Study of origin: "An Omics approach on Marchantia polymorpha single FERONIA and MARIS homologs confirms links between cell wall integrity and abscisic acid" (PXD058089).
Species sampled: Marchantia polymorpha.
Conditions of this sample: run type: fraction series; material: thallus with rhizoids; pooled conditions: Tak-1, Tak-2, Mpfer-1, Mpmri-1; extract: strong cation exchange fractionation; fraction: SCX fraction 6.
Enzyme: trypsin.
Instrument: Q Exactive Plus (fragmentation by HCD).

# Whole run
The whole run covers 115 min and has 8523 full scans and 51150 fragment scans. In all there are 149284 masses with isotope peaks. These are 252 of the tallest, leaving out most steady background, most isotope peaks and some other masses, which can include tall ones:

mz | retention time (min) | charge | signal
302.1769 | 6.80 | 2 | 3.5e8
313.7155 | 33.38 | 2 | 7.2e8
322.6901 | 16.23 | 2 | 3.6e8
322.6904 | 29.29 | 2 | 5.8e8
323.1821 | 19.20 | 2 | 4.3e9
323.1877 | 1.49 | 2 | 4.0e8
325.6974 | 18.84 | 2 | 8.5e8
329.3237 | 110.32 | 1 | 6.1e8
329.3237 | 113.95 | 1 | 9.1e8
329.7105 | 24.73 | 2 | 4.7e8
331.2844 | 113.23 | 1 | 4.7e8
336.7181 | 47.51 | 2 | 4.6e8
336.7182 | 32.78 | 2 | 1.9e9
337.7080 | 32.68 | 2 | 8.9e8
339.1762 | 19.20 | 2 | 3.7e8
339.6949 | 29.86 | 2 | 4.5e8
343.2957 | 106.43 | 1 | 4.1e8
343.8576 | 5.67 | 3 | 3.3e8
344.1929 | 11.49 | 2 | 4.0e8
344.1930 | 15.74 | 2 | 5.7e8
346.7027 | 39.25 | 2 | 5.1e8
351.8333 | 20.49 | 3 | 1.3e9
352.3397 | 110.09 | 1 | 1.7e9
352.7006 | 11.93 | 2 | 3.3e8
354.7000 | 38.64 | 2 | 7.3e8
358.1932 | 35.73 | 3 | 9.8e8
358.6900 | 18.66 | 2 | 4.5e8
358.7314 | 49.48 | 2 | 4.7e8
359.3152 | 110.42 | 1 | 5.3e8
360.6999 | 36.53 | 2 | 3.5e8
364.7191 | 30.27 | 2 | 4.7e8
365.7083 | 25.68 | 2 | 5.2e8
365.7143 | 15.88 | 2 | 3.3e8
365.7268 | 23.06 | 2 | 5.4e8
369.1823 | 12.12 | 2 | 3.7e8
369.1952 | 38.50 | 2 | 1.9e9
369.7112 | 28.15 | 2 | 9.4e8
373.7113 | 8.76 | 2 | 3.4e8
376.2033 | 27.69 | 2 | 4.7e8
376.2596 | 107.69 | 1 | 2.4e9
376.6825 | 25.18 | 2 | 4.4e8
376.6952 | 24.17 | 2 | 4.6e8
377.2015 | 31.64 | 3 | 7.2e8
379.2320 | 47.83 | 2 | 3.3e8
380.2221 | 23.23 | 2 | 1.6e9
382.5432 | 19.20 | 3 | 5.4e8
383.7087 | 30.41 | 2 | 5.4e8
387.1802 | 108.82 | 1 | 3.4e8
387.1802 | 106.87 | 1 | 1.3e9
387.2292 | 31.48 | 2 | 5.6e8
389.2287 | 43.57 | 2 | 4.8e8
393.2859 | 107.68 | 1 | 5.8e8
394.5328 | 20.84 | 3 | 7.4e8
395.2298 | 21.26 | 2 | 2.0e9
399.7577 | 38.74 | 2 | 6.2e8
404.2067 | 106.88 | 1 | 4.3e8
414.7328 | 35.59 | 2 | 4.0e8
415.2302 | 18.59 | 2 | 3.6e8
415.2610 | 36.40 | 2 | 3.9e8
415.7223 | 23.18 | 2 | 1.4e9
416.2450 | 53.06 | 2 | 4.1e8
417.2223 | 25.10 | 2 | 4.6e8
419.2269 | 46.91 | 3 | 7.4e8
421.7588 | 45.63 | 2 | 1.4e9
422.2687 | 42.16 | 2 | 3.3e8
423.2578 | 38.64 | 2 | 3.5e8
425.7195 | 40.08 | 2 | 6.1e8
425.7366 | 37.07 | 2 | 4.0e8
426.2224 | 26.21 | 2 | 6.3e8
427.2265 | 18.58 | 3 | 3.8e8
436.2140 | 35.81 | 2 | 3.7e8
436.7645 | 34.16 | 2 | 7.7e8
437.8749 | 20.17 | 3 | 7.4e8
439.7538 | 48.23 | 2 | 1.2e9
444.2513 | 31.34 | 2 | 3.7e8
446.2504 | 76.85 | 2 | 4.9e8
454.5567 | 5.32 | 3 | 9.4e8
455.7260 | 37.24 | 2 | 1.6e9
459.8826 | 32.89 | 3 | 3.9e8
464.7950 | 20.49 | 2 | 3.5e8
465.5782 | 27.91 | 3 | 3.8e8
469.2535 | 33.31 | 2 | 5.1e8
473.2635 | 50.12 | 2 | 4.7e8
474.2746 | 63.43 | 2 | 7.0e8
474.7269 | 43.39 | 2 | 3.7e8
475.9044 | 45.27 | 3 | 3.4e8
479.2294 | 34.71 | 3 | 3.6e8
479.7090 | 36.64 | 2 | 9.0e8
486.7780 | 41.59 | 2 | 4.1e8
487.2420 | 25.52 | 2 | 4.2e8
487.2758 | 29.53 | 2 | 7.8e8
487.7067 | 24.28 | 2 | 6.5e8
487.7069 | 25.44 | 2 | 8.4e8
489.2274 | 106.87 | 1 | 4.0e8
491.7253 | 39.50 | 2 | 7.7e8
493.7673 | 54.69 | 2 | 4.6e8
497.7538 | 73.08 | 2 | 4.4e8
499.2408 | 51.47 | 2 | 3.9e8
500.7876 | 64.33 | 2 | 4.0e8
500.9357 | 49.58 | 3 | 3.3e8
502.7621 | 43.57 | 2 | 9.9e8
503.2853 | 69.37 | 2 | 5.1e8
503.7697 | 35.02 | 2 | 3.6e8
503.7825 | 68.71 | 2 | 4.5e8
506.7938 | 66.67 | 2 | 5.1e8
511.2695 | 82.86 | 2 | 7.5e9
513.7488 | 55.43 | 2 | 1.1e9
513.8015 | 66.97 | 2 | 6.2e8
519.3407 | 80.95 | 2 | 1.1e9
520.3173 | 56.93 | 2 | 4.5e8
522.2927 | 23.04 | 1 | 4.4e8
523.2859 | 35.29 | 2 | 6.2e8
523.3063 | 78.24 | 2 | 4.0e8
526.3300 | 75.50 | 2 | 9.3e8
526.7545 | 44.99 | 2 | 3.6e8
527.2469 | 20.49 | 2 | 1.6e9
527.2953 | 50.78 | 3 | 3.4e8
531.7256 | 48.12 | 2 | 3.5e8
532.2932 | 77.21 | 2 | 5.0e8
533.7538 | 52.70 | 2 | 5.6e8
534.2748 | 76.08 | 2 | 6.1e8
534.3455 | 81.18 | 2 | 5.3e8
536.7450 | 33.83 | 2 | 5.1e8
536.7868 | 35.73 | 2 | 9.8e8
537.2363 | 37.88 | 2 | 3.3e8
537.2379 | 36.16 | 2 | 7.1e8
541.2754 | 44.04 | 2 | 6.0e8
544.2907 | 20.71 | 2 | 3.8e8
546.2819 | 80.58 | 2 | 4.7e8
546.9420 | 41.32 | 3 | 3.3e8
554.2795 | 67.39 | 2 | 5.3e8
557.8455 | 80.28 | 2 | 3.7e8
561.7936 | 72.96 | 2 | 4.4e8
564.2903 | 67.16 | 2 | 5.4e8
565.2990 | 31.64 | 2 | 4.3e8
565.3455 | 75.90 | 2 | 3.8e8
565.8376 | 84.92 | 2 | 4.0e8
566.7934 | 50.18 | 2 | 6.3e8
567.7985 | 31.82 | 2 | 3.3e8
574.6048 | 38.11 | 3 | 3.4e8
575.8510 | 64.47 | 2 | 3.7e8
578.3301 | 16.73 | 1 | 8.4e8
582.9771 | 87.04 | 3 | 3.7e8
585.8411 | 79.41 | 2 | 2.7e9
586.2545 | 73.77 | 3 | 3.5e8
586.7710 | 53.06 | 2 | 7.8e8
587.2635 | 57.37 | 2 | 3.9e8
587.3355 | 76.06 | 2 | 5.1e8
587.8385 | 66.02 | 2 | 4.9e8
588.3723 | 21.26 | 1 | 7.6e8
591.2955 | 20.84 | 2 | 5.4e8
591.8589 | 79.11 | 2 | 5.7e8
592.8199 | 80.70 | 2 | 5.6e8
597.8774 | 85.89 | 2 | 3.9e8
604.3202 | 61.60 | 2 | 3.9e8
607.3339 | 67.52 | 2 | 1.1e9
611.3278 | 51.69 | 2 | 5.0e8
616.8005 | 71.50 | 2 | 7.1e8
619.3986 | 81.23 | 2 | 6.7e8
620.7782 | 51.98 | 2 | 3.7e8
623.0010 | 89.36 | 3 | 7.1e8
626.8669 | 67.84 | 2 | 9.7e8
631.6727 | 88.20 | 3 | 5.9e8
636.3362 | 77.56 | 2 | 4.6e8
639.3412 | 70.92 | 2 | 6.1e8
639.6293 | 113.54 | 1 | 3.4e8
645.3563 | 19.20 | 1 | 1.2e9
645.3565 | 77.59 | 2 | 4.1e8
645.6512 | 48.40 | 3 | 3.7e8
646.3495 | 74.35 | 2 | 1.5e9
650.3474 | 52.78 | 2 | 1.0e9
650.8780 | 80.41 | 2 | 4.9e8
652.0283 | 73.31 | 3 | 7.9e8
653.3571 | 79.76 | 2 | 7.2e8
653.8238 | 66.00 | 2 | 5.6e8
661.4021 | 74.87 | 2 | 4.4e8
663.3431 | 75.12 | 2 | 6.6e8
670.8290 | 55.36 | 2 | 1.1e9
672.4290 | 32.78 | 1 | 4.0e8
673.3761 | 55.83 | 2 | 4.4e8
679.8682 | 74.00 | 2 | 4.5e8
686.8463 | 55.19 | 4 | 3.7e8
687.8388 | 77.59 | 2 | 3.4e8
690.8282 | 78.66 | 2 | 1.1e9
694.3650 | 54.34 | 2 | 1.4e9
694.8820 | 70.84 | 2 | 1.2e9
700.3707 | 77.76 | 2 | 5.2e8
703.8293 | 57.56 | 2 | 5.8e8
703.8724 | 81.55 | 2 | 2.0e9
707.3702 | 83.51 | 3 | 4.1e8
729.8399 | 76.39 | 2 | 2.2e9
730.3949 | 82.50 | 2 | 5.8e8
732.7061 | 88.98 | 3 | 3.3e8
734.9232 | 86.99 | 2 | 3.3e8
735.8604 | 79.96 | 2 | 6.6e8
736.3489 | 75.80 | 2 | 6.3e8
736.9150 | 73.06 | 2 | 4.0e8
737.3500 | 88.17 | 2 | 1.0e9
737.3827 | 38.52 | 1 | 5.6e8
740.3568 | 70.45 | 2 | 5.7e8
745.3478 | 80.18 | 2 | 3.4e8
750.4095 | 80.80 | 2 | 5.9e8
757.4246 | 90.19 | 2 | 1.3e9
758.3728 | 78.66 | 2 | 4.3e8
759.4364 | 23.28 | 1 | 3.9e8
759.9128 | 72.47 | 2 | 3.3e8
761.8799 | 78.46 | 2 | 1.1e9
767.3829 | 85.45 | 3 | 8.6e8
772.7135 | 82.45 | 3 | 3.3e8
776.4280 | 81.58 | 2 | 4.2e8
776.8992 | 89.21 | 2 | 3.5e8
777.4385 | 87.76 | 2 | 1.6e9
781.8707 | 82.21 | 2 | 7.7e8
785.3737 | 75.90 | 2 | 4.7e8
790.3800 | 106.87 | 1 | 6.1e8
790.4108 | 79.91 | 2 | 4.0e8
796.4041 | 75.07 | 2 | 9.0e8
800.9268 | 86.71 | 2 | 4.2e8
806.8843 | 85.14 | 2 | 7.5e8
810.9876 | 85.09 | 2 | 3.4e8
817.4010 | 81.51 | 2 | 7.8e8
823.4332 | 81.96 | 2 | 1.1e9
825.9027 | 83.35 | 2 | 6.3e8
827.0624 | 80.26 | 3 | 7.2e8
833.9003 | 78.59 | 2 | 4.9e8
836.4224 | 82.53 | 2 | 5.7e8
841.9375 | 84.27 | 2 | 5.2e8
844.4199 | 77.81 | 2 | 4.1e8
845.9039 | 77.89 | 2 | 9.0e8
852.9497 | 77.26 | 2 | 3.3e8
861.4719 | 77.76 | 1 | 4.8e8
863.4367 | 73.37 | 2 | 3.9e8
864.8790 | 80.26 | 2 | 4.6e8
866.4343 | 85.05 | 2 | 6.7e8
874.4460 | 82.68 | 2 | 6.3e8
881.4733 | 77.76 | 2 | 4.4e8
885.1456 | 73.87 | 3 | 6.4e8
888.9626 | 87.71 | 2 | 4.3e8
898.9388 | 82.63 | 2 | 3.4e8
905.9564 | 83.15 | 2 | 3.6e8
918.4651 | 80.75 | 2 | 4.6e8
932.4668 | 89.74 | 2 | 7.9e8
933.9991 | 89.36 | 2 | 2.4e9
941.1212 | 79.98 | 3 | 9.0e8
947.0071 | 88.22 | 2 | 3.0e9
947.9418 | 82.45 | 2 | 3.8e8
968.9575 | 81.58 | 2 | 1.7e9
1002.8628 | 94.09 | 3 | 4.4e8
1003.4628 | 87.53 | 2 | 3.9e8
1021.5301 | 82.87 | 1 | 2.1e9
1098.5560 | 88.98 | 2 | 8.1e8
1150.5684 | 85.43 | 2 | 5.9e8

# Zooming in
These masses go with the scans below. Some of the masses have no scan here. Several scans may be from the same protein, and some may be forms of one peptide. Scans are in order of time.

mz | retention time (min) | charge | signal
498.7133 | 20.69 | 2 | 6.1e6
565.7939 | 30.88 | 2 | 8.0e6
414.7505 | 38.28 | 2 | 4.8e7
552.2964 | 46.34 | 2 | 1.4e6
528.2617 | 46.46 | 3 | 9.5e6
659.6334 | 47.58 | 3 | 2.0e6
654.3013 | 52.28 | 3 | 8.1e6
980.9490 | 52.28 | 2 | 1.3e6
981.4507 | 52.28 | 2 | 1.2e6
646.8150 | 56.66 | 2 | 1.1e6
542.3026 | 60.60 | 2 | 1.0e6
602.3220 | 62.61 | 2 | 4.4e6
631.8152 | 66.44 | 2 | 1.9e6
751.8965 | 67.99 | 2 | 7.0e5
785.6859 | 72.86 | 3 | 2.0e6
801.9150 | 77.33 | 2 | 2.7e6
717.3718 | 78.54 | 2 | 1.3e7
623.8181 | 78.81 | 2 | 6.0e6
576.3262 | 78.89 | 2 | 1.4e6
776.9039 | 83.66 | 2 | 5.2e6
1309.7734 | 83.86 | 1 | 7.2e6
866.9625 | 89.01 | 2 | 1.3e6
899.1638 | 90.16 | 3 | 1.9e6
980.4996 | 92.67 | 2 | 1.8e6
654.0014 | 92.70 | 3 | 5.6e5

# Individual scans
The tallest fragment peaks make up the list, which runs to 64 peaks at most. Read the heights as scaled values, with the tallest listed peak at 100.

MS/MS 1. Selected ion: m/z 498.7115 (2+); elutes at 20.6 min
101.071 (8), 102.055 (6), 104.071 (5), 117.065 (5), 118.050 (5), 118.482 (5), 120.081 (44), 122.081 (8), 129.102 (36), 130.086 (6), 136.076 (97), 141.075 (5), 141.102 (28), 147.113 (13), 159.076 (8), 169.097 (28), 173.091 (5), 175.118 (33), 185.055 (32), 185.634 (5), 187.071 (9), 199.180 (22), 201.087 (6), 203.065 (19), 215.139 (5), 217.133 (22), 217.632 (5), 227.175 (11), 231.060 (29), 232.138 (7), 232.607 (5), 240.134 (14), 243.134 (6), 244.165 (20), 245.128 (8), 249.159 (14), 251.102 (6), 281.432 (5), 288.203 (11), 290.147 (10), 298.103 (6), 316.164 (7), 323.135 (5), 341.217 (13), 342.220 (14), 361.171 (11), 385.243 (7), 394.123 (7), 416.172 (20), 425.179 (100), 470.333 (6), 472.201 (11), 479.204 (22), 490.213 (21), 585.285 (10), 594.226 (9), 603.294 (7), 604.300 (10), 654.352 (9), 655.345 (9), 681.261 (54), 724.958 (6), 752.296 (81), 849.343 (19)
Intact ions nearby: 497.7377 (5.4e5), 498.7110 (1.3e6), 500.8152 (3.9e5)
Candidate peptides:
  FPASDSC[+57.0215]GR (prob. 99%)
Source protein: Galactose oxidase-like Early set domain-containing protein (AXG93_4804s1150, A0A176VMA7)
Peaks accounted for: 175.118: y_1+, 232.138: y_2+, 479.204: y_4+, 594.226: y_5+, 681.261: y_6+, 752.296: y_7+, 849.343: y_8+, 425.179: y_8++, 245.128: b_2+, 316.164: b_3+, 416.172: y_8-H2O++, 217.133: a_2+, 120.081: Imm-F

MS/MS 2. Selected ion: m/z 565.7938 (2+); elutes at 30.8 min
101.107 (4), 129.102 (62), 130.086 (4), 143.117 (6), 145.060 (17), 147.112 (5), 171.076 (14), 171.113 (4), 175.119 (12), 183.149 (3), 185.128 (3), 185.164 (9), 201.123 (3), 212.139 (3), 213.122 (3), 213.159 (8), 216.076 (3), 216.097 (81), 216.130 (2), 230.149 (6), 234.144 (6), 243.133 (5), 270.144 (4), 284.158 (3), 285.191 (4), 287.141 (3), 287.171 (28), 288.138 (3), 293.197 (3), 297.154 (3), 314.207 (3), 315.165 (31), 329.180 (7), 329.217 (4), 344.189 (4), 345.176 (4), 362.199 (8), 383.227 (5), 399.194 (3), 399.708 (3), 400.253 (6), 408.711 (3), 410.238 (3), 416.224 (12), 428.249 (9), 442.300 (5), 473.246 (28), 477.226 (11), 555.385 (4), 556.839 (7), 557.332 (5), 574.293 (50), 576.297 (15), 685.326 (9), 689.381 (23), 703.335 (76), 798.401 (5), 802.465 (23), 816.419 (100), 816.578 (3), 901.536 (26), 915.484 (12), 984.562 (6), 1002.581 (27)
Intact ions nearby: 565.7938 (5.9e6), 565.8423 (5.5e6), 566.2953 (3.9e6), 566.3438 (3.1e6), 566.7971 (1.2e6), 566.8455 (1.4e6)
Candidate peptides:
  SGAVLETGPGSR (prob. 99%)
Source protein: MOSC domain-containing protein (AXG93_4666s1320, A0A176W3I8)
Peaks accounted for: 175.119: y_1+, 416.224: y_4+, 473.246: y_5+, 574.293: y_6+, 703.335: y_7+, 816.419: y_8+, 408.711: y_8++, 915.484: y_9+, 145.060: b_2+, 216.097: b_3+, 315.165: b_4+, 428.249: b_5+, 399.194: y_4-NH3+, 685.326: y_7-H2O+, 798.401: y_8-H2O+, 399.708: y_8-H2O++, 297.154: b_4-H2O+, 410.238: b_5-H2O+, 287.171: a_4+, 400.253: a_5+, 143.117: internal AV-CO, 171.113: internal AV, 185.164: internal VL-CO, 213.159: internal VL, 243.133: internal LE

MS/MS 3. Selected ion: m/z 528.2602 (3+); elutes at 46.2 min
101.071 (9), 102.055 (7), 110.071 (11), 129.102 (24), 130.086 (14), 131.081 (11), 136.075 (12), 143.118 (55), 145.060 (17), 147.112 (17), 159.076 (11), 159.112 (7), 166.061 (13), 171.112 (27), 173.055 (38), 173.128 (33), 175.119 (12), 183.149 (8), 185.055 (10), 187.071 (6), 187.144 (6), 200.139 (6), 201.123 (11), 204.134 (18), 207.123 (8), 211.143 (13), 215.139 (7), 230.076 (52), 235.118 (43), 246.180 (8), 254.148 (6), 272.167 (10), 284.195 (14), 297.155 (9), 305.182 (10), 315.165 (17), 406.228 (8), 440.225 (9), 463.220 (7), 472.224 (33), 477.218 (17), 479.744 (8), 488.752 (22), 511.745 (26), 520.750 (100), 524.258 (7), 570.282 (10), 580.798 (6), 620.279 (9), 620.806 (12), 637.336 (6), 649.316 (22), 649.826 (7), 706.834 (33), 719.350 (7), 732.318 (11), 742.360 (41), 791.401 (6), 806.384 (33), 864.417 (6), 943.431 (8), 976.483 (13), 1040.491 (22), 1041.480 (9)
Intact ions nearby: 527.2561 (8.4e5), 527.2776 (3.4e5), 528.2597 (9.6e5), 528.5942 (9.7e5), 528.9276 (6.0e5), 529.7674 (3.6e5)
Candidate peptides:
  DGGITVPHSVNSM[+15.9949]PR (prob. 99%)
Source protein: DCD domain-containing protein (Mp_1g14410, A0AAF6AQ39)
Peaks accounted for: 175.119: y_1+, 272.167: y_2+, 620.279: y_5+, 719.350: y_6+, 806.384: y_7+, 943.431: y_8+, 472.224: y_8++, 1040.491: y_9+, 520.750: y_9++, 570.282: y_10++, 620.806: y_11++, 173.055: b_2+, 230.076: b_3+, 864.417: b_9+, 440.225: y_8-CH4SO++, 463.220: y_8-H2O++, 488.752: y_9-CH4SO++, 511.745: y_9-H2O++, 145.060: a_2+, 110.071: Imm-H

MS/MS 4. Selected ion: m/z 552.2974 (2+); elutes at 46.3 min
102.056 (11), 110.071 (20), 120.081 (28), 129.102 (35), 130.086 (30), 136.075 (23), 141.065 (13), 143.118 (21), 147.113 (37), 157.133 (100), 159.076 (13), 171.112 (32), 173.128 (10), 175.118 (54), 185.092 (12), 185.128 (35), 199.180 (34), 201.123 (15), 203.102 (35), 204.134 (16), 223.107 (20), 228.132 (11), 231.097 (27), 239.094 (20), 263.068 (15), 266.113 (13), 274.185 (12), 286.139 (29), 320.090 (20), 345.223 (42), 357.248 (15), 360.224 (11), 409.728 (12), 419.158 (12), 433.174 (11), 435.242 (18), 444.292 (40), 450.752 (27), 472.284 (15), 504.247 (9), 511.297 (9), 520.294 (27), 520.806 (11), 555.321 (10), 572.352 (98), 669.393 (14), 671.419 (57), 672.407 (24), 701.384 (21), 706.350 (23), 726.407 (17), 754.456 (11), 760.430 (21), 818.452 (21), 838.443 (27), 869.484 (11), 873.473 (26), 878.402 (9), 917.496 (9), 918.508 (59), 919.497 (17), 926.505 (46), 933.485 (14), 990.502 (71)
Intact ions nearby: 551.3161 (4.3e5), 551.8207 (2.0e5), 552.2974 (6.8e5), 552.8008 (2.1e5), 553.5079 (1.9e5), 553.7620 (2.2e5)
Candidate peptides:
  IGDM[+15.9949]VQVAVR (prob. 99%)
Source protein: MOSC domain-containing protein (AXG93_4666s1320, A0A176W3I8)
Peaks accounted for: 175.118: y_1+, 274.185: y_2+, 345.223: y_3+, 444.292: y_4+, 572.352: y_5+, 671.419: y_6+, 818.452: y_7+, 409.728: y_7++, 933.485: y_8+, 990.502: y_9+, 171.112: b_2+, 286.139: b_3+, 433.174: b_4+, 555.321: y_5-NH3+, 754.456: y_7-CH4SO+, 869.484: y_8-CH4SO+, 926.505: y_9-CH4SO+, 143.118: a_2+, 520.294: precursor-CH4SO++, 320.090: internal GDM[+15.9949], 419.158: internal GDM[+15.9949]V

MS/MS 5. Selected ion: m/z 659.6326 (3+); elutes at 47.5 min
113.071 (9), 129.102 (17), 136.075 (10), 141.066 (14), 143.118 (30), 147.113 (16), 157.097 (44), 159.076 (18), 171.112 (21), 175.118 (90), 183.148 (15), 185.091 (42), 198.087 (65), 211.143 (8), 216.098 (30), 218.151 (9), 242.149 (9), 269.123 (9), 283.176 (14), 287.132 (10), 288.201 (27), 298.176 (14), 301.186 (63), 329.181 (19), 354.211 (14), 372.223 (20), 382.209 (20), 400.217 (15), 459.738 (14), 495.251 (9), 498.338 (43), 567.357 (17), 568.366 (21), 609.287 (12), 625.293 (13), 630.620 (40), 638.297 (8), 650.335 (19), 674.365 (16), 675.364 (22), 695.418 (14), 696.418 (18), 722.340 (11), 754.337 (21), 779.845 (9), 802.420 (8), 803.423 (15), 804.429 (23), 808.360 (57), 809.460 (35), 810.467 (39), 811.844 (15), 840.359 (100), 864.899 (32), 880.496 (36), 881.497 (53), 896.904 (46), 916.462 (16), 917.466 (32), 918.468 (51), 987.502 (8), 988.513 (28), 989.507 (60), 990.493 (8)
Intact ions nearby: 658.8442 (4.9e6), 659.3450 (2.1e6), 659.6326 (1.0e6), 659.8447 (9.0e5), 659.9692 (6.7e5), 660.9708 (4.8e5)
Candidate peptides:
  SPLGDEEGDRVEQAEM[+15.9949]AK (prob. 90%)
Source protein: POTRA domain-containing protein (Mp_3g14820, A0AAF6B0W5)
Peaks accounted for: 147.113: y_1+, 218.151: y_2+, 625.293: y_11++, 754.337: y_13++, 811.844: y_14++, 840.359: y_15++, 896.904: y_16++, 630.620: y_17+++, 185.091: b_2+, 298.176: b_3+, 129.102: y_1-H2O+, 301.186: y_3-CH4SO+, 722.340: y_13-CH4SO++, 779.845: y_14-CH4SO++, 808.360: y_15-CH4SO++, 864.899: y_16-CH4SO++, 157.097: a_2+, 638.297: precursor-CH4SO+++

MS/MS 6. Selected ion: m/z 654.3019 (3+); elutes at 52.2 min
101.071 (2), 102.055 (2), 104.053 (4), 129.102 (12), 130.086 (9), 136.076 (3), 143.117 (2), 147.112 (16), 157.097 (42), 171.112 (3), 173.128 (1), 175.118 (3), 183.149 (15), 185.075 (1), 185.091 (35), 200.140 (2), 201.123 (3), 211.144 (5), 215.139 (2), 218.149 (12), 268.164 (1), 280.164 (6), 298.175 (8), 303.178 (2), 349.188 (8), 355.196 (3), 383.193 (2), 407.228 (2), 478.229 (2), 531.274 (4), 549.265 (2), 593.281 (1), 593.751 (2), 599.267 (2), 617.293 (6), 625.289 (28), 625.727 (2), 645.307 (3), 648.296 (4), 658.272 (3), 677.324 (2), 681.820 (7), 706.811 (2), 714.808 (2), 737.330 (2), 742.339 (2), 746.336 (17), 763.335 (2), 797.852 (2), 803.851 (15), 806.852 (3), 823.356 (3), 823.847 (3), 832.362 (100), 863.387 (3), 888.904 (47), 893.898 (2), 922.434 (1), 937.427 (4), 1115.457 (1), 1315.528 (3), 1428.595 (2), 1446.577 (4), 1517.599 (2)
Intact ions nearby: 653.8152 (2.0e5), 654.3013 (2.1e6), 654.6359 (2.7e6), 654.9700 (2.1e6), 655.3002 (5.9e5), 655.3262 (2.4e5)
Relative to scan 5, this peptide measures about 15.99 Da lighter. Shared peaks include scan 5's b_2+, b_3+, y_1+ and y_2+. Moved by the same mass, divided by the ion's charge: that scan's y_11++ to 617.293, y_13++ to 746.336, y_14++ to 803.851, y_15++ to 832.362, y_16++ to 888.904.
Candidate peptides:
  SPLGDEEGDRVEQAEMAK (prob. 99%)
Source protein: POTRA domain-containing protein (Mp_3g14820, A0AAF6B0W5)
Peaks accounted for: 147.112: y_1+, 218.149: y_2+, 349.188: y_3+, 478.229: y_4+, 549.265: y_5+, 677.324: y_6+, 531.274: y_9++, 617.293: y_11++, 681.820: y_12++, 746.336: y_13++, 803.851: y_14++, 832.362: y_15++, 888.904: y_16++, 937.427: y_17++, 625.289: y_17+++, 185.091: b_2+, 298.175: b_3+, 355.196: b_4+, 599.267: b_6+, 706.811: b_13++, 742.339: b_14++, 806.852: b_15++, 129.102: y_1-H2O+, 130.086: y_1-NH3+, 200.140: y_2-H2O+, 201.123: y_2-NH3+, 737.330: y_13-H2O++, 823.356: y_15-H2O++, 823.847: y_15-NH3++, 280.164: b_3-H2O+, 797.852: b_15-H2O++, 157.097: a_2+, 648.296: precursor-H2O+++, 143.117: internal LG-CO, 171.112: internal LG, 183.149: internal PL-CO, 211.144: internal PL, 268.164: internal PLG, 383.193: internal PLGD, 101.071: Imm-Q, 102.055: Imm-E, 104.053: Imm-M

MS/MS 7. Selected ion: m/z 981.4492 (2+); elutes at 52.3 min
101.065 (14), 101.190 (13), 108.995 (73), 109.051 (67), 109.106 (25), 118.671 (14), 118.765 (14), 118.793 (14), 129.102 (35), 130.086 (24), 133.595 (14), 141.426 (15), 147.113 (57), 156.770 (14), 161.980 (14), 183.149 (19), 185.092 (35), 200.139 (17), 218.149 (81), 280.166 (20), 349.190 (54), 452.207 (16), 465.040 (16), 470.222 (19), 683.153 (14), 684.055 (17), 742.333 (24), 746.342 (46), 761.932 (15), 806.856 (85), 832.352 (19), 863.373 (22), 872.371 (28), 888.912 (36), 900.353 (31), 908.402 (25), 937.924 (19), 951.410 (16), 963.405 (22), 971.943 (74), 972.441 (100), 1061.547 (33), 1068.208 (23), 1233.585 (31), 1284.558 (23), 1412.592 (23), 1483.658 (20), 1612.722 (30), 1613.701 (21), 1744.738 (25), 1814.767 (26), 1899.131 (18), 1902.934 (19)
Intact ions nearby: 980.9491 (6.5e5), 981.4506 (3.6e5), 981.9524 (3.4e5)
Candidate peptides:
  SPLGDEEGDRVEQAEMAK as its M+1 isotope (prob. 99%)
Source protein: POTRA domain-containing protein (Mp_3g14820, A0AAF6B0W5)
Peaks accounted for: 147.113: y_1+, 218.149: y_2+, 349.190: y_3+, 1061.547: y_9+, 1233.585: y_11+, 746.342: y_13++, 832.352: y_15++, 888.912: y_16++, 185.092: b_2+, 470.222: b_5+, 900.353: b_9+, 1284.558: b_12+, 1483.658: b_14+, 742.333: b_14++, 1612.722: b_15+, 806.856: b_15++, 872.371: b_16++, 1814.767: b_17+, 129.102: y_1-H2O+, 130.086: y_1-NH3+, 200.139: y_2-H2O+, 280.166: b_3-H2O+, 452.207: b_5-H2O+, 863.373: b_16-H2O++, 971.943: precursor-H2O++, 972.441: precursor-NH3++

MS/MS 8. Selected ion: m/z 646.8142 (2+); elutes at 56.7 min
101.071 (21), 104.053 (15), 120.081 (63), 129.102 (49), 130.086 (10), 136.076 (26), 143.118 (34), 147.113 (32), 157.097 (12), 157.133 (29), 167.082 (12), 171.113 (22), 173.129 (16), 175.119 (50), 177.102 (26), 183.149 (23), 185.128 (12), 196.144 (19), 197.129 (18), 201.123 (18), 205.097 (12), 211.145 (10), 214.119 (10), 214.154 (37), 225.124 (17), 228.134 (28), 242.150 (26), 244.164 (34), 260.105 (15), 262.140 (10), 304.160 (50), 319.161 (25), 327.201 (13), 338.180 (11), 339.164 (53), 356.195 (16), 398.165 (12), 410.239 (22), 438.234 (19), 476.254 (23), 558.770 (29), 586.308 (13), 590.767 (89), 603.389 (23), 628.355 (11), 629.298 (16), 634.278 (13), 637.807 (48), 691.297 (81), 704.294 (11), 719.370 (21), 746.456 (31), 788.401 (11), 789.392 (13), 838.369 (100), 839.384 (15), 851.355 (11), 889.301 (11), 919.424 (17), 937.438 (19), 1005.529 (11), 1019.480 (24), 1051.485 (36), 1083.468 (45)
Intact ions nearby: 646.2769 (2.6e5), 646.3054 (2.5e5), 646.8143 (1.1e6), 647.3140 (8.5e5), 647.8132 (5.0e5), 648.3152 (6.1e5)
Candidate peptides:
  QLNVFGGSADER (prob. 99%)
Source protein: DCD domain-containing protein (Mp_1g14410, A0AAF6AQ39)
Peaks accounted for: 175.119: y_1+, 304.160: y_2+, 634.278: y_6+, 691.297: y_7+, 838.369: y_8+, 937.438: y_9+, 1051.485: y_10+, 242.150: b_2+, 356.195: b_3+, 919.424: y_9-H2O+, 225.124: b_2-NH3+, 338.180: b_3-H2O+, 339.164: b_3-NH3+, 438.234: b_4-NH3+, 101.071: a_1+, 214.154: a_2+, 637.807: precursor-H2O++, 177.102: internal FG-CO, 205.097: internal FG, 214.119: internal NV, 228.134: internal LN, 327.201: internal LNV, 120.081: Imm-F

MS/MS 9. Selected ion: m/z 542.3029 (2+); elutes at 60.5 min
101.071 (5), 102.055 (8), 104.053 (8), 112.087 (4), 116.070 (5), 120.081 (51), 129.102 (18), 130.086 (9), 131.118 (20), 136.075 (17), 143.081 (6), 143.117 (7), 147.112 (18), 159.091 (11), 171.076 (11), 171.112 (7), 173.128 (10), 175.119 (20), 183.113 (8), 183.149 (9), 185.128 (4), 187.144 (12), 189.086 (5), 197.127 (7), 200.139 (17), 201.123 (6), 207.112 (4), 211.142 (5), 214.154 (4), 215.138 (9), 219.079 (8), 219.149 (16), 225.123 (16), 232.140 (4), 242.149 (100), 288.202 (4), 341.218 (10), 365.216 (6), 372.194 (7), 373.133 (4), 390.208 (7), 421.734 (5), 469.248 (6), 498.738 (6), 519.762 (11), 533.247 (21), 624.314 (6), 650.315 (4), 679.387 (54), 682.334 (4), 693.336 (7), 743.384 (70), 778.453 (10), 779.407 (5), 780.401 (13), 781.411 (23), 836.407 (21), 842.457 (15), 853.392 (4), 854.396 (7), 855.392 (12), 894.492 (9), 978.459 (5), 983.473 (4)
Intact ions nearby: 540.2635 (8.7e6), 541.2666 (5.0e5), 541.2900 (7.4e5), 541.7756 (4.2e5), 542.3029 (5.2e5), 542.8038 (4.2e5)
Candidate peptides:
  LQVPIPM[+15.9949]NR (prob. 55%)
Source protein: MOSC domain-containing protein (AXG93_4666s1320, A0A176W3I8), if the peptide is right
Peaks accounted for: 175.119: y_1+, 533.247: y_4+, 743.384: y_6+, 372.194: y_6++, 842.457: y_7+, 421.734: y_7++, 242.149: b_2+, 341.218: b_3+, 469.248: y_4-CH4SO+, 679.387: y_6-CH4SO+, 778.453: y_7-CH4SO+, 225.123: b_2-NH3+, 214.154: a_2+, 101.071: Imm-Q, 104.053: Imm-M, 112.087: Imm-R-NH3

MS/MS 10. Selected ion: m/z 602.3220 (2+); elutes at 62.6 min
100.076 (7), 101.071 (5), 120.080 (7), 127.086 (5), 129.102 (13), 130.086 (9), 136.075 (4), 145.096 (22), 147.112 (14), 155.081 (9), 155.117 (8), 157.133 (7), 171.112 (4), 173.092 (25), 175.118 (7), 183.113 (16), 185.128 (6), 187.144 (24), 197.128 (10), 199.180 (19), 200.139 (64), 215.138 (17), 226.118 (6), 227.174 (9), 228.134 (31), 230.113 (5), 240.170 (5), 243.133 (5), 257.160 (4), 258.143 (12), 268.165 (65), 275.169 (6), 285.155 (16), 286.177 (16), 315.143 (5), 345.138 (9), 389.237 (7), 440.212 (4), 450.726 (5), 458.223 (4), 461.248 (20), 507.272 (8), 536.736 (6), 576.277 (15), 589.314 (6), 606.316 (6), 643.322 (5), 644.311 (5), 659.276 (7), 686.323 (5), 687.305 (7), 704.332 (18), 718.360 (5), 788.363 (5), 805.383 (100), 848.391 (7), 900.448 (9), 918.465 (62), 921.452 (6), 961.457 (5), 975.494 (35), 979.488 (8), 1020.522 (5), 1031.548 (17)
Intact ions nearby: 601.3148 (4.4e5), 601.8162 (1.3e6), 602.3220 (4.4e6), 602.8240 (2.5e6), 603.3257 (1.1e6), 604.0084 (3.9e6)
Candidate peptides:
  ATILTQDWQK (prob. 99%)
Source protein: POTRA domain-containing protein (Mp_3g14820, A0AAF6B0W5)
Peaks accounted for: 147.112: y_1+, 275.169: y_2+, 461.248: y_3+, 576.277: y_4+, 704.332: y_5+, 805.383: y_6+, 918.465: y_7+, 1031.548: y_8+, 173.092: b_2+, 286.177: b_3+, 129.102: y_1-H2O+, 130.086: y_1-NH3+, 257.160: y_2-H2O+, 258.143: y_2-NH3+, 686.323: y_5-H2O+, 687.305: y_5-NH3+, 788.363: y_6-NH3+, 900.448: y_7-H2O+, 450.726: y_7-H2O++, 507.272: y_8-H2O++, 155.081: b_2-H2O+, 268.165: b_3-H2O+, 145.096: a_2+, 187.144: internal TI-CO, 197.128: internal TI-H2O, 199.180: internal IL-CO, 215.138: internal TI, 227.174: internal IL, 230.113: internal TQ, 315.143: internal WQ, 345.138: internal TQD, 458.223: internal LTQD, 101.071: Imm-Q

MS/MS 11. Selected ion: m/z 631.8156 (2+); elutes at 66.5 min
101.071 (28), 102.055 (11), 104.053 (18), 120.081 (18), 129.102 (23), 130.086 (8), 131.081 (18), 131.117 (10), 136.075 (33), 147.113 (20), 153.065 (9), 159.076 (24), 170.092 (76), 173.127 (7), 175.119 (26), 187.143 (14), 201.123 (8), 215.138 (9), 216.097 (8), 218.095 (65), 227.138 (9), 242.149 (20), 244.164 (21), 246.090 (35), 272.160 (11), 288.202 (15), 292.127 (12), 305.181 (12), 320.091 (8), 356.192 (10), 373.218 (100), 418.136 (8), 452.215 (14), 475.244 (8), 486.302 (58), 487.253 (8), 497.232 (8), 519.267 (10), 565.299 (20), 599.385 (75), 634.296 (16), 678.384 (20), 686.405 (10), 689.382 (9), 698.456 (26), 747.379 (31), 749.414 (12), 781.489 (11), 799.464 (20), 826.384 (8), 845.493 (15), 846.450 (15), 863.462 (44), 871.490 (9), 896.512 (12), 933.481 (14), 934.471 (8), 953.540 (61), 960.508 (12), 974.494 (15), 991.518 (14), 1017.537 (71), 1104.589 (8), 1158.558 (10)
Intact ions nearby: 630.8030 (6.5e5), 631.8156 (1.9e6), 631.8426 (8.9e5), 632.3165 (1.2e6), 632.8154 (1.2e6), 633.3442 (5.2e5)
Candidate peptides:
  NMGDM[+15.9949]VLLPTR (prob. 99%)
Source protein: Galactose oxidase-like Early set domain-containing protein (AXG93_4804s1150, A0A176VMA7)
Peaks accounted for: 175.119: y_1+, 373.218: y_3+, 486.302: y_4+, 599.385: y_5+, 698.456: y_6+, 845.493: y_7+, 960.508: y_8+, 1017.537: y_9+, 246.090: b_2+, 418.136: b_4+, 356.192: y_3-NH3+, 781.489: y_7-CH4SO+, 896.512: y_8-CH4SO+, 953.540: y_9-CH4SO+, 218.095: a_2+, 320.091: internal GDM[+15.9949], 104.053: Imm-M
Likely co-fragmented peptide: LSQSVLDAC[+57.0215]LR, charge 2, m/z 631.33; its peaks: 201.123: b_2+, 288.202: y_2+, 519.267: y_4+, 634.296: y_5+, 747.379: y_6+, 846.450: y_7+, 933.481: y_8+

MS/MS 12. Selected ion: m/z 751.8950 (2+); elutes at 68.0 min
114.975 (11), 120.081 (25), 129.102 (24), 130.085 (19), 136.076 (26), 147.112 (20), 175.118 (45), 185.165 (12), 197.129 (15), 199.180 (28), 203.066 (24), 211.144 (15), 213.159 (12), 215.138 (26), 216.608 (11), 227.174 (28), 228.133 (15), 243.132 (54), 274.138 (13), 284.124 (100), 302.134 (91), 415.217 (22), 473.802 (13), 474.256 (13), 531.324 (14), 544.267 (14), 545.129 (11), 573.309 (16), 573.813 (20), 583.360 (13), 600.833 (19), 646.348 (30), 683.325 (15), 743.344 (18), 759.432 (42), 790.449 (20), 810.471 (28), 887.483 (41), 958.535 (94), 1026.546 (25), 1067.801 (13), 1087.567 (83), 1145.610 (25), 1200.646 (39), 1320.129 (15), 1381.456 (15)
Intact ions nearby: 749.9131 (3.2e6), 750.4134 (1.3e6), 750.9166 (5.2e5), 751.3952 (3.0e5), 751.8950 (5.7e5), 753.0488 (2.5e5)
Candidate peptides:
  DSVLEAQLDEVKR as its M+1 isotope (prob. 99%)
Source protein: POTRA domain-containing protein (Mp_3g14820, A0AAF6B0W5)
Peaks accounted for: 175.118: y_1+, 531.324: y_4+, 646.348: y_5+, 759.432: y_6+, 887.483: y_7+, 958.535: y_8+, 1087.567: y_9+, 1200.646: y_10+, 600.833: y_10++, 203.066: b_2+, 302.134: b_3+, 415.217: b_4+, 544.267: b_5+, 743.344: b_7+, 284.124: b_3-H2O+, 274.138: a_3+, 185.165: internal VL-CO, 213.159: internal VL, 215.138: internal LE-CO, 243.132: internal LE

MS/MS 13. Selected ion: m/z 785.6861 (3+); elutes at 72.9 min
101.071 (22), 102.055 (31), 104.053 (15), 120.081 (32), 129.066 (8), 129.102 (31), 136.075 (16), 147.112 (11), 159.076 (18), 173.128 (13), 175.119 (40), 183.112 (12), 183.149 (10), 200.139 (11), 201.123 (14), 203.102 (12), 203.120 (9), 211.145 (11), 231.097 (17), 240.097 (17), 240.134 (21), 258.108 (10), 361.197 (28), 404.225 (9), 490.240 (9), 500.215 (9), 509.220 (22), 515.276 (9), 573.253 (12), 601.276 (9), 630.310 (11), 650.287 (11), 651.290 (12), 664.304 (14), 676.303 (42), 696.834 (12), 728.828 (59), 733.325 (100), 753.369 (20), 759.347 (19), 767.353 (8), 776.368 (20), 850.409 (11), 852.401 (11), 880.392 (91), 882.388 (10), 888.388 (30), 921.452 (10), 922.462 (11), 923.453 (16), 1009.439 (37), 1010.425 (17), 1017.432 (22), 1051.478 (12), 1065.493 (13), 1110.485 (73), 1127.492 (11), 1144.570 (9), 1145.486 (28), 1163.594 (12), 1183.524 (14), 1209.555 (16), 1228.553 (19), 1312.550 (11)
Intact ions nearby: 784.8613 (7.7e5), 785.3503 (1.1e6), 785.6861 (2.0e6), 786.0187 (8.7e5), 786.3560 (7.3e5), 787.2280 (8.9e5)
Candidate peptides:
  GTEKVDEEEQVTEFGGEEWR as its M+1 isotope (prob. 99%)
Source protein: POTRA domain-containing protein (Mp_3g14820, A0AAF6B0W5)
Peaks accounted for: 175.119: y_1+, 361.197: y_2+, 490.240: y_3+, 676.303: y_5+, 733.325: y_6+, 880.392: y_7+, 1009.439: y_8+, 1110.485: y_9+, 1209.555: y_10+, 159.076: b_2+, 515.276: b_5+, 630.310: b_6+, 759.347: b_7+, 888.388: b_8+, 1017.432: b_9+, 509.220: b_9++, 1145.486: b_10+, 573.253: b_10++, 601.276: y_4-H2O+, 500.215: b_9-H2O++, 1127.492: b_10-H2O+, 664.304: b_12-H2O++, 728.828: b_13-H2O++, 173.128: internal VT-CO, 183.112: internal VT-H2O, 201.123: internal VT, 203.102: internal TE-CO, 231.097: internal TE, 240.097: internal EQ-H2O, 258.108: internal EQ, 101.071: Imm-Q, 102.055: Imm-E, 120.081: Imm-F

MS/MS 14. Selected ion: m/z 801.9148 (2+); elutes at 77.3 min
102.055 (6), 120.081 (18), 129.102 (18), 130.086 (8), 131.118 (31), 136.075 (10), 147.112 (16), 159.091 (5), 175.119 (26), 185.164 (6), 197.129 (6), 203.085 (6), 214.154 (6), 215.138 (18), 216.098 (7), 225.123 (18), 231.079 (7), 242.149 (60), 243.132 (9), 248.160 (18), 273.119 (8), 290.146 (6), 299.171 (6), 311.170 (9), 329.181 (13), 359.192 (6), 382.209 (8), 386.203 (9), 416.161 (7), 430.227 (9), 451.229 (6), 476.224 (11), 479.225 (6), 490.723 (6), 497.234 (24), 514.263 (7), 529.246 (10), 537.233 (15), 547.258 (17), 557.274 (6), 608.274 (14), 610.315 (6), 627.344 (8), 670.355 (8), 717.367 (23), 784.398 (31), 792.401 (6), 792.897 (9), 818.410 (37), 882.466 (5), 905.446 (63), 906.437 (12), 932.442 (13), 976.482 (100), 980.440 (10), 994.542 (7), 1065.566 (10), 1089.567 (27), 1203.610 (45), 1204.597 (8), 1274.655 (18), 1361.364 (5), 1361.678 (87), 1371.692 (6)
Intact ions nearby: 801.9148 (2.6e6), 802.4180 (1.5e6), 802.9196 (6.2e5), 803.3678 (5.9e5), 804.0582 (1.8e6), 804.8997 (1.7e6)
Candidate peptides:
  LQSANLASTGLAWDR (prob. 99%)
Source protein: MOSC domain-containing protein (AXG93_4666s1320, A0A176W3I8)
Peaks accounted for: 175.119: y_1+, 290.146: y_2+, 476.224: y_3+, 547.258: y_4+, 717.367: y_6+, 818.410: y_7+, 905.446: y_8+, 976.482: y_9+, 1089.567: y_10+, 1203.610: y_11+, 1274.655: y_12+, 1361.678: y_13+, 242.149: b_2+, 329.181: b_3+, 514.263: b_5+, 627.344: b_6+, 273.119: y_2-NH3+, 529.246: y_4-H2O+, 225.123: b_2-NH3+, 311.170: b_3-H2O+, 382.209: b_4-H2O+, 497.234: b_5-NH3+, 610.315: b_6-NH3+, 214.154: a_2+, 216.098: internal QS, 299.171: internal ANL, 359.192: internal STGL, 386.203: internal SANL, 159.091: Imm-W

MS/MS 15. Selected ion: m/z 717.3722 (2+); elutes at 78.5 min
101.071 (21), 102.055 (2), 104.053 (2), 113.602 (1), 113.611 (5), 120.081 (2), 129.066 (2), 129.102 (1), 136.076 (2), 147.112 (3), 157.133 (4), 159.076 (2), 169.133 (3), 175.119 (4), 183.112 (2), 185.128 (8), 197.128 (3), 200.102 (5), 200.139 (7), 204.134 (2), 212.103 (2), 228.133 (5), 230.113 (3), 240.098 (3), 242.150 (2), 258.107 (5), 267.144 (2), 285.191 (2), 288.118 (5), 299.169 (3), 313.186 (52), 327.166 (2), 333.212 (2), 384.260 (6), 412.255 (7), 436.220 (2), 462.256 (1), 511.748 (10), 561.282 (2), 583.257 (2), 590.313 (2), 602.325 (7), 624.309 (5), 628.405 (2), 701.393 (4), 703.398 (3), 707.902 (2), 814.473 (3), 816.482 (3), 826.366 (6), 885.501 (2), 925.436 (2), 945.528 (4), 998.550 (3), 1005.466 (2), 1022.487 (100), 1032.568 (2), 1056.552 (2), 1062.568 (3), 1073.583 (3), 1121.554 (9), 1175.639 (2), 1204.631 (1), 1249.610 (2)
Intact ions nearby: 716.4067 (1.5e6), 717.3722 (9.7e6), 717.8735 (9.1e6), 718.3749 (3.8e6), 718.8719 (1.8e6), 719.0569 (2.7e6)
Candidate peptides:
  AGTMQELLQESVK (prob. 90%)
Source protein: POTRA domain-containing protein (Mp_3g14820, A0AAF6B0W5)
Peaks accounted for: 147.112: y_1+, 333.212: y_3+, 462.256: y_4+, 590.313: y_5+, 703.398: y_6+, 816.482: y_7+, 945.528: y_8+, 1073.583: y_9+, 1204.631: y_10+, 129.066: b_2+, 230.113: b_3+, 129.102: y_1-H2O+, 1056.552: y_9-NH3+, 212.103: b_3-H2O+, 101.071: a_2+, 102.055: Imm-E, 104.053: Imm-M

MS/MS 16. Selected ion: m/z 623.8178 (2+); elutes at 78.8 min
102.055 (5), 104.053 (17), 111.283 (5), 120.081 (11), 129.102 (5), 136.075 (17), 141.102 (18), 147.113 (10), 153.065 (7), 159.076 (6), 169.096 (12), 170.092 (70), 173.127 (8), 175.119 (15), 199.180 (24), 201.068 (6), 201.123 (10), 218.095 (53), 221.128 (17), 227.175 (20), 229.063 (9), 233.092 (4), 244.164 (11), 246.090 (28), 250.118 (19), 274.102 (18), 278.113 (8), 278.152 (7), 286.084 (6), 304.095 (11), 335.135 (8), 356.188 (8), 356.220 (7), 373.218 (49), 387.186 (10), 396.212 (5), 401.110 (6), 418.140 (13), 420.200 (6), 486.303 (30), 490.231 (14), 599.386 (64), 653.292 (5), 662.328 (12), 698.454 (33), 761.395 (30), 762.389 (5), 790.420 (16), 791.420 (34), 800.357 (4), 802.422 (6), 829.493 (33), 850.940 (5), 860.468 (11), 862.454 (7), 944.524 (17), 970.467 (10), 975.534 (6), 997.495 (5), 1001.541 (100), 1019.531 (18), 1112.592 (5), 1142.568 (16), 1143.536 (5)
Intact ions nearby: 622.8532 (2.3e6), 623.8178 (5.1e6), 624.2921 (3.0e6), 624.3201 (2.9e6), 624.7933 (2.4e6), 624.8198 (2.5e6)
Compared with scan 11, this peptide measures about 16.00 Da lighter. The peaks in common include that scan's b_2+, b_4+, y_1+, y_3+, y_4+, y_5+ and y_6+. Shifted by that mass: that scan's y_7+ to 829.493, y_8+ to 944.524, y_9+ to 1001.541.
Candidate peptides:
  NMGDMVLLPTR (prob. 99%)
Source protein: Galactose oxidase-like Early set domain-containing protein (AXG93_4804s1150, A0A176VMA7)
Peaks accounted for: 175.119: y_1+, 373.218: y_3+, 486.303: y_4+, 599.386: y_5+, 698.454: y_6+, 829.493: y_7+, 944.524: y_8+, 1001.541: y_9+, 246.090: b_2+, 418.140: b_4+, 356.188: y_3-NH3+, 229.063: b_2-NH3+, 286.084: b_3-NH3+, 401.110: b_4-NH3+, 218.095: a_2+, 199.180: internal LL-CO, 227.175: internal LL, 304.095: internal MGD, 104.053: Imm-M
Likely co-fragmented peptide: NYGLFYPDMK, charge 2, m/z 624.29; its peaks: 147.113: y_1+, 278.113: b_2+, 278.152: y_2+, 335.135: b_3+, 490.231: y_4+, 653.292: y_5+, 970.467: y_8+

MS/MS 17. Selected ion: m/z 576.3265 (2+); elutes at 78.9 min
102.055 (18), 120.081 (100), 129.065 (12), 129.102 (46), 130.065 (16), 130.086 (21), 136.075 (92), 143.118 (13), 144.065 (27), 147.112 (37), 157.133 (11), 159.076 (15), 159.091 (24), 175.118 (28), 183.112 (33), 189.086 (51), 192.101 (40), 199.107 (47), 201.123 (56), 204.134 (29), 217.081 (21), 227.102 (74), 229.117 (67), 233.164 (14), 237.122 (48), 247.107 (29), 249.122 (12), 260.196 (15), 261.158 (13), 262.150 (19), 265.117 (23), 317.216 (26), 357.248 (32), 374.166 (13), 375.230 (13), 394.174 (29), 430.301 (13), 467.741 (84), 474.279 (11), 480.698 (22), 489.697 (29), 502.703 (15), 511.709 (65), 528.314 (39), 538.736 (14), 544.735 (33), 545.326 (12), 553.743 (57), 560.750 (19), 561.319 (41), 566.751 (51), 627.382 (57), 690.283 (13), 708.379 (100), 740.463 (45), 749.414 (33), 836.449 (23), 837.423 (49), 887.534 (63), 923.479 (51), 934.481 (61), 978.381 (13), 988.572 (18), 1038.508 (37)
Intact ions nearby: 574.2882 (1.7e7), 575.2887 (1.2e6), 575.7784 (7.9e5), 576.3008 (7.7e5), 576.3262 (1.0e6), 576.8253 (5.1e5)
Candidate peptides:
  YTFLVGNPIK (prob. 99%)
Source protein: Galactose oxidase-like Early set domain-containing protein (AXG93_4804s1150, A0A176VMA7)
Peaks accounted for: 147.112: y_1+, 260.196: y_2+, 357.248: y_3+, 528.314: y_5+, 627.382: y_6+, 740.463: y_7+, 887.534: y_8+, 988.572: y_9+, 265.117: b_2+, 129.102: y_1-H2O+, 130.086: y_1-NH3+, 247.107: b_2-H2O+, 394.174: b_3-H2O+, 237.122: a_2+, 120.081: Imm-F, 136.075: Imm-Y

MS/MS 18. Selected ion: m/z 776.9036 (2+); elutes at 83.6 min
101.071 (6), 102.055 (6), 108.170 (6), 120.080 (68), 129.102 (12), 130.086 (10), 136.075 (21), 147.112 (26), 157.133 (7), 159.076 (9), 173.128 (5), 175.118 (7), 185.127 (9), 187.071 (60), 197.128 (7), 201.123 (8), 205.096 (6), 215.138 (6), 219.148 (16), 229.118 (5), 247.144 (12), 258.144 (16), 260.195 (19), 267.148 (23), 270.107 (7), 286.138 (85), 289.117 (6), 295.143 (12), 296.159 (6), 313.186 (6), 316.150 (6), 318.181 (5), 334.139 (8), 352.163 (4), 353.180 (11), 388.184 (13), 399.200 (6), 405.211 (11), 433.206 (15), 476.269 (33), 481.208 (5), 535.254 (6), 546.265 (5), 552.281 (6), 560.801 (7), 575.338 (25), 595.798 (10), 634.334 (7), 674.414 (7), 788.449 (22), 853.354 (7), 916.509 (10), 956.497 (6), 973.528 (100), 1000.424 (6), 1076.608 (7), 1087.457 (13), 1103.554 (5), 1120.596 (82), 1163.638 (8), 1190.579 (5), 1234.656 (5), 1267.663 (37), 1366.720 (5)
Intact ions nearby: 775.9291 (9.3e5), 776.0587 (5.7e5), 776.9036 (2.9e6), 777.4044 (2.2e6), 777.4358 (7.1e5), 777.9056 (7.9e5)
Candidate peptides:
  GEVFFGQNVVSEIK (prob. 99%)
Source protein: MOSC domain-containing protein (AXG93_4666s1320, A0A176W3I8)
Peaks accounted for: 147.112: y_1+, 260.195: y_2+, 476.269: y_4+, 575.338: y_5+, 788.449: y_7+, 916.509: y_8+, 973.528: y_9+, 1120.596: y_10+, 560.801: y_10++, 1267.663: y_11+, 634.334: y_11++, 1366.720: y_12+, 187.071: b_2+, 286.138: b_3+, 433.206: b_4+, 129.102: y_1-H2O+, 130.086: y_1-NH3+, 956.497: y_9-NH3+, 159.076: a_2+, 258.144: a_3+, 405.211: a_4+, 201.123: internal EV-CO, 205.096: internal FG, 219.148: internal VF-CO, 229.118: internal EV, 247.144: internal VF, 267.148: internal FF-CO, 295.143: internal FF, 313.186: internal NVV, 316.150: internal VSE, 352.163: internal FFG, 101.071: Imm-Q, 102.055: Imm-E, 120.080: Imm-F

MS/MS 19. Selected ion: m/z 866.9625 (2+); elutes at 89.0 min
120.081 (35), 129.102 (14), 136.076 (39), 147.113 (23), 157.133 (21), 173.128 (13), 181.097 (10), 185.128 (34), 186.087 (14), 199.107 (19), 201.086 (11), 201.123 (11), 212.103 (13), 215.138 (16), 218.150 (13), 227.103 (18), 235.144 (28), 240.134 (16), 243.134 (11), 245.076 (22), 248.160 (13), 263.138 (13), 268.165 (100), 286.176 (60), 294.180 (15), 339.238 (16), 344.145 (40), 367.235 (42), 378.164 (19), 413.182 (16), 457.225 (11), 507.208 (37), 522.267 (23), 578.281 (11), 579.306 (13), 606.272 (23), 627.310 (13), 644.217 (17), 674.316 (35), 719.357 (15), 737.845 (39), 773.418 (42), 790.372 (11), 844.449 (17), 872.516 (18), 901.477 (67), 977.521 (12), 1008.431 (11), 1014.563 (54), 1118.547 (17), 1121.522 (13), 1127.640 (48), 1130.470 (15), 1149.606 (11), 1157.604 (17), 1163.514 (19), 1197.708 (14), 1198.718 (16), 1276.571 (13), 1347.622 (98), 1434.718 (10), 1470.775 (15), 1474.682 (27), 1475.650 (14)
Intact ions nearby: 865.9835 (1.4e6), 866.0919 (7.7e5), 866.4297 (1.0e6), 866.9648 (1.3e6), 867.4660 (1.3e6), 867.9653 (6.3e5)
Candidate peptides:
  YVDEVIIGAPWEITK (prob. 99%)
Source protein: Ethanolamine-phosphate cytidylyltransferase (AXG93_1275s1380, A0A176VM89)
Peaks accounted for: 147.113: y_1+, 248.160: y_2+, 773.418: y_6+, 844.449: y_7+, 901.477: y_8+, 1014.563: y_9+, 1127.640: y_10+, 1470.775: y_13+, 263.138: b_2+, 378.164: b_3+, 507.208: b_4+, 606.272: b_5+, 719.357: b_6+, 129.102: y_1-H2O+, 235.144: a_2+, 578.281: a_5+, 344.145: internal VDE, 413.182: internal PWE, 457.225: internal DEVI, 627.310: internal PWEIT, 136.076: Imm-Y

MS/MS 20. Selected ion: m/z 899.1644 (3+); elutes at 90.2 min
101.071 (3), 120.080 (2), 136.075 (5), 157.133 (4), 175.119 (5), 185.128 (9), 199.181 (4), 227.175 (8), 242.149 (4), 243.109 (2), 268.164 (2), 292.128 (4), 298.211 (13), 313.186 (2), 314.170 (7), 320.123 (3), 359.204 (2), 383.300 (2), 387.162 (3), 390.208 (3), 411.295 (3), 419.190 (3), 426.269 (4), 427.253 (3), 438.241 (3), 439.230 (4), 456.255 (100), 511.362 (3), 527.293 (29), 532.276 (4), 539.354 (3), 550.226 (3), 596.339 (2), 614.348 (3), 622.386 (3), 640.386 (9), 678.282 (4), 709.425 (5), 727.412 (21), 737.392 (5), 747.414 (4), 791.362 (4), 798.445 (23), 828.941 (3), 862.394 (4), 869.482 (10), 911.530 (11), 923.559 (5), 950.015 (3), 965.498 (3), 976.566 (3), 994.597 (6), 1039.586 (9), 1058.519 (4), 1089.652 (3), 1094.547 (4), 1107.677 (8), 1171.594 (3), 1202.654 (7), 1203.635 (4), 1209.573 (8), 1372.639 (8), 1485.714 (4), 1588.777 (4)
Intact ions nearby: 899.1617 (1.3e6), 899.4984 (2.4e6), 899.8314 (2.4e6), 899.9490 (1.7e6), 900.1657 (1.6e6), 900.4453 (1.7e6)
Candidate peptides:
  LLALGATSPVAIGSNQYQIASLAPPSR (prob. 99%)
Source protein: Galactose oxidase-like Early set domain-containing protein (AXG93_4804s1150, A0A176VMA7)
Peaks accounted for: 175.119: y_1+, 359.204: y_3+, 456.255: y_4+, 527.293: y_5+, 727.412: y_7+, 798.445: y_8+, 911.530: y_9+, 1039.586: y_10+, 1202.654: y_11+, 227.175: b_2+, 298.211: b_3+, 411.295: b_4+, 539.354: b_6+, 923.559: b_10+, 994.597: b_11+, 1107.677: b_12+, 438.241: y_4-H2O+, 439.230: y_4-NH3+, 622.386: b_7-H2O+, 709.425: b_8-H2O+, 199.181: a_2+, 383.300: a_4+, 511.362: a_6+, 242.149: internal QI, 243.109: internal NQ, 268.164: internal PVA, 292.128: internal QY, 313.186: internal QIA, 387.162: internal GSNQ, 101.071: Imm-Q, 136.075: Imm-Y
Likely co-fragmented peptide: ALELYDEDISFLTNR, charge 2, m/z 899.95; its peaks: 185.128: b_2+, 314.170: b_3+, 390.208: y_3+, 427.253: b_4+, 737.392: y_6+, 965.498: y_8+, 1094.547: y_9+, 1209.573: y_10+, 1372.639: y_11+, 1485.714: y_12+

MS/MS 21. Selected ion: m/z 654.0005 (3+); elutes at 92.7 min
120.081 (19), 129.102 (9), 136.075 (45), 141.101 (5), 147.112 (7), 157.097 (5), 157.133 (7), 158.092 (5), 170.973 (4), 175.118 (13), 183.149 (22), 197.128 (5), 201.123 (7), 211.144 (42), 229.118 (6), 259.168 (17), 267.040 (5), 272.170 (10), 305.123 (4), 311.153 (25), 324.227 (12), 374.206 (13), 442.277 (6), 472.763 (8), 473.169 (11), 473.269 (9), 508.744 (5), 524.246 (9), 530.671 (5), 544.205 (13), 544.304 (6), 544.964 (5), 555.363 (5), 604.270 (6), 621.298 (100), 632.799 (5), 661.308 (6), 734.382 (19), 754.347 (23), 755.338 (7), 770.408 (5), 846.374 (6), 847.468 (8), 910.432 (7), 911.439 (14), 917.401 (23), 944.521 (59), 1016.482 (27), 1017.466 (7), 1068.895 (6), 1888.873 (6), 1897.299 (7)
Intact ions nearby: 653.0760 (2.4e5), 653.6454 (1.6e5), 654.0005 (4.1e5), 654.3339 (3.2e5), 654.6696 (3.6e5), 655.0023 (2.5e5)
Candidate peptides:
  APDMEPLYVPLLPGYER (prob. 99%)
Source protein: MOSC domain-containing protein (AXG93_4666s1320, A0A176W3I8)
Peaks accounted for: 175.118: y_1+, 524.246: y_4+, 621.298: y_5+, 311.153: y_5++, 734.382: y_6+, 847.468: y_7+, 944.521: y_8+, 472.763: y_8++, 544.205: b_5+, 754.347: b_7+, 917.401: b_8+, 1016.482: b_9+, 158.092: y_1-NH3+, 604.270: y_5-NH3+, 141.101: a_2+, 183.149: internal PL-CO, 197.128: internal VP, 211.144: internal PL, 324.227: internal PLL, 374.206: internal PLY, 473.169: internal PDME, 136.075: Imm-Y, 473.269: y_8++ M+1

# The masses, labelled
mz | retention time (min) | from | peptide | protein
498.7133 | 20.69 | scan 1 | FPASDSC[+57.0215]GR | Galactose oxidase-like Early set domain-containing protein (A0A176VMA7)
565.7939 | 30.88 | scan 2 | SGAVLETGPGSR | MOSC domain-containing protein (A0A176W3I8)
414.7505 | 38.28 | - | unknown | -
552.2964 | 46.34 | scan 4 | IGDM[+15.9949]VQVAVR | MOSC domain-containing protein (A0A176W3I8)
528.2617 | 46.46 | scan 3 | DGGITVPHSVNSM[+15.9949]PR | DCD domain-containing protein (A0AAF6AQ39)
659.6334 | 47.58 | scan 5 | SPLGDEEGDRVEQAEM[+15.9949]AK | POTRA domain-containing protein (A0AAF6B0W5)
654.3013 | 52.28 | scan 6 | SPLGDEEGDRVEQAEMAK | POTRA domain-containing protein (A0AAF6B0W5)
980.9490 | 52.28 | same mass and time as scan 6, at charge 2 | SPLGDEEGDRVEQAEMAK | POTRA domain-containing protein (A0AAF6B0W5)
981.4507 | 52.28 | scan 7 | SPLGDEEGDRVEQAEMAK as its M+1 isotope | POTRA domain-containing protein (A0AAF6B0W5)
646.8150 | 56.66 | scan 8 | QLNVFGGSADER | DCD domain-containing protein (A0AAF6AQ39)
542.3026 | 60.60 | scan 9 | LQVPIPM[+15.9949]NR (uncertain) | MOSC domain-containing protein (A0A176W3I8), if the peptide is right
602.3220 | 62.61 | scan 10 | ATILTQDWQK | POTRA domain-containing protein (A0AAF6B0W5)
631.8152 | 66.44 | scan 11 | NMGDM[+15.9949]VLLPTR | Galactose oxidase-like Early set domain-containing protein (A0A176VMA7)
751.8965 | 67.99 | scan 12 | DSVLEAQLDEVKR as its M+1 isotope | POTRA domain-containing protein (A0AAF6B0W5)
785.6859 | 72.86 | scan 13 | GTEKVDEEEQVTEFGGEEWR as its M+1 isotope | POTRA domain-containing protein (A0AAF6B0W5)
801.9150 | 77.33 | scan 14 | LQSANLASTGLAWDR | MOSC domain-containing protein (A0A176W3I8)
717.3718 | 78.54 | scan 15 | AGTMQELLQESVK | POTRA domain-containing protein (A0AAF6B0W5)
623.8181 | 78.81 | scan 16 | NMGDMVLLPTR | Galactose oxidase-like Early set domain-containing protein (A0A176VMA7)
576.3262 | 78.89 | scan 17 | YTFLVGNPIK | Galactose oxidase-like Early set domain-containing protein (A0A176VMA7)
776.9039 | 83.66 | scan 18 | GEVFFGQNVVSEIK | MOSC domain-containing protein (A0A176W3I8)
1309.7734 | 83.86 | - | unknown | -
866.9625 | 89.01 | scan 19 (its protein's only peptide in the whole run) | YVDEVIIGAPWEITK | Ethanolamine-phosphate cytidylyltransferase (A0A176VM89) (rests on one peptide)
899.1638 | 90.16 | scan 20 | LLALGATSPVAIGSNQYQIASLAPPSR | Galactose oxidase-like Early set domain-containing protein (A0A176VMA7)
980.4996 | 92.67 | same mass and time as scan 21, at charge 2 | APDMEPLYVPLLPGYER | MOSC domain-containing protein (A0A176W3I8)
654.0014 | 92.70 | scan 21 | APDMEPLYVPLLPGYER | MOSC domain-containing protein (A0A176W3I8)

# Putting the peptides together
- Scans 1, 11, 16, 17 and 20: 4 peptides of Galactose oxidase-like Early set domain-containing protein (AXG93_4804s1150, A0A176VMA7). These scans cover residues 312-320, 340-350, 423-432 and 508-534 of its 562 residues.
- Scans 2, 4, 14, 18 and 21: 5 peptides of MOSC domain-containing protein (AXG93_4666s1320, A0A176W3I8). These scans cover residues 20-34, 83-99, 250-275 and 284-293 of its 305 residues. Scan 9 may belong here too.
- Scans 3 and 8: 2 peptides of DCD domain-containing protein (Mp_1g14410, A0AAF6AQ39). These scans cover residues 28-42 and 44-55 of its 991 residues.
- Scans 5, 6, 7, 10, 12, 13 and 15: 5 peptides of POTRA domain-containing protein (Mp_3g14820, A0AAF6B0W5). These scans cover residues 2-21, 28-45, 104-129 and 238-247 of its 545 residues.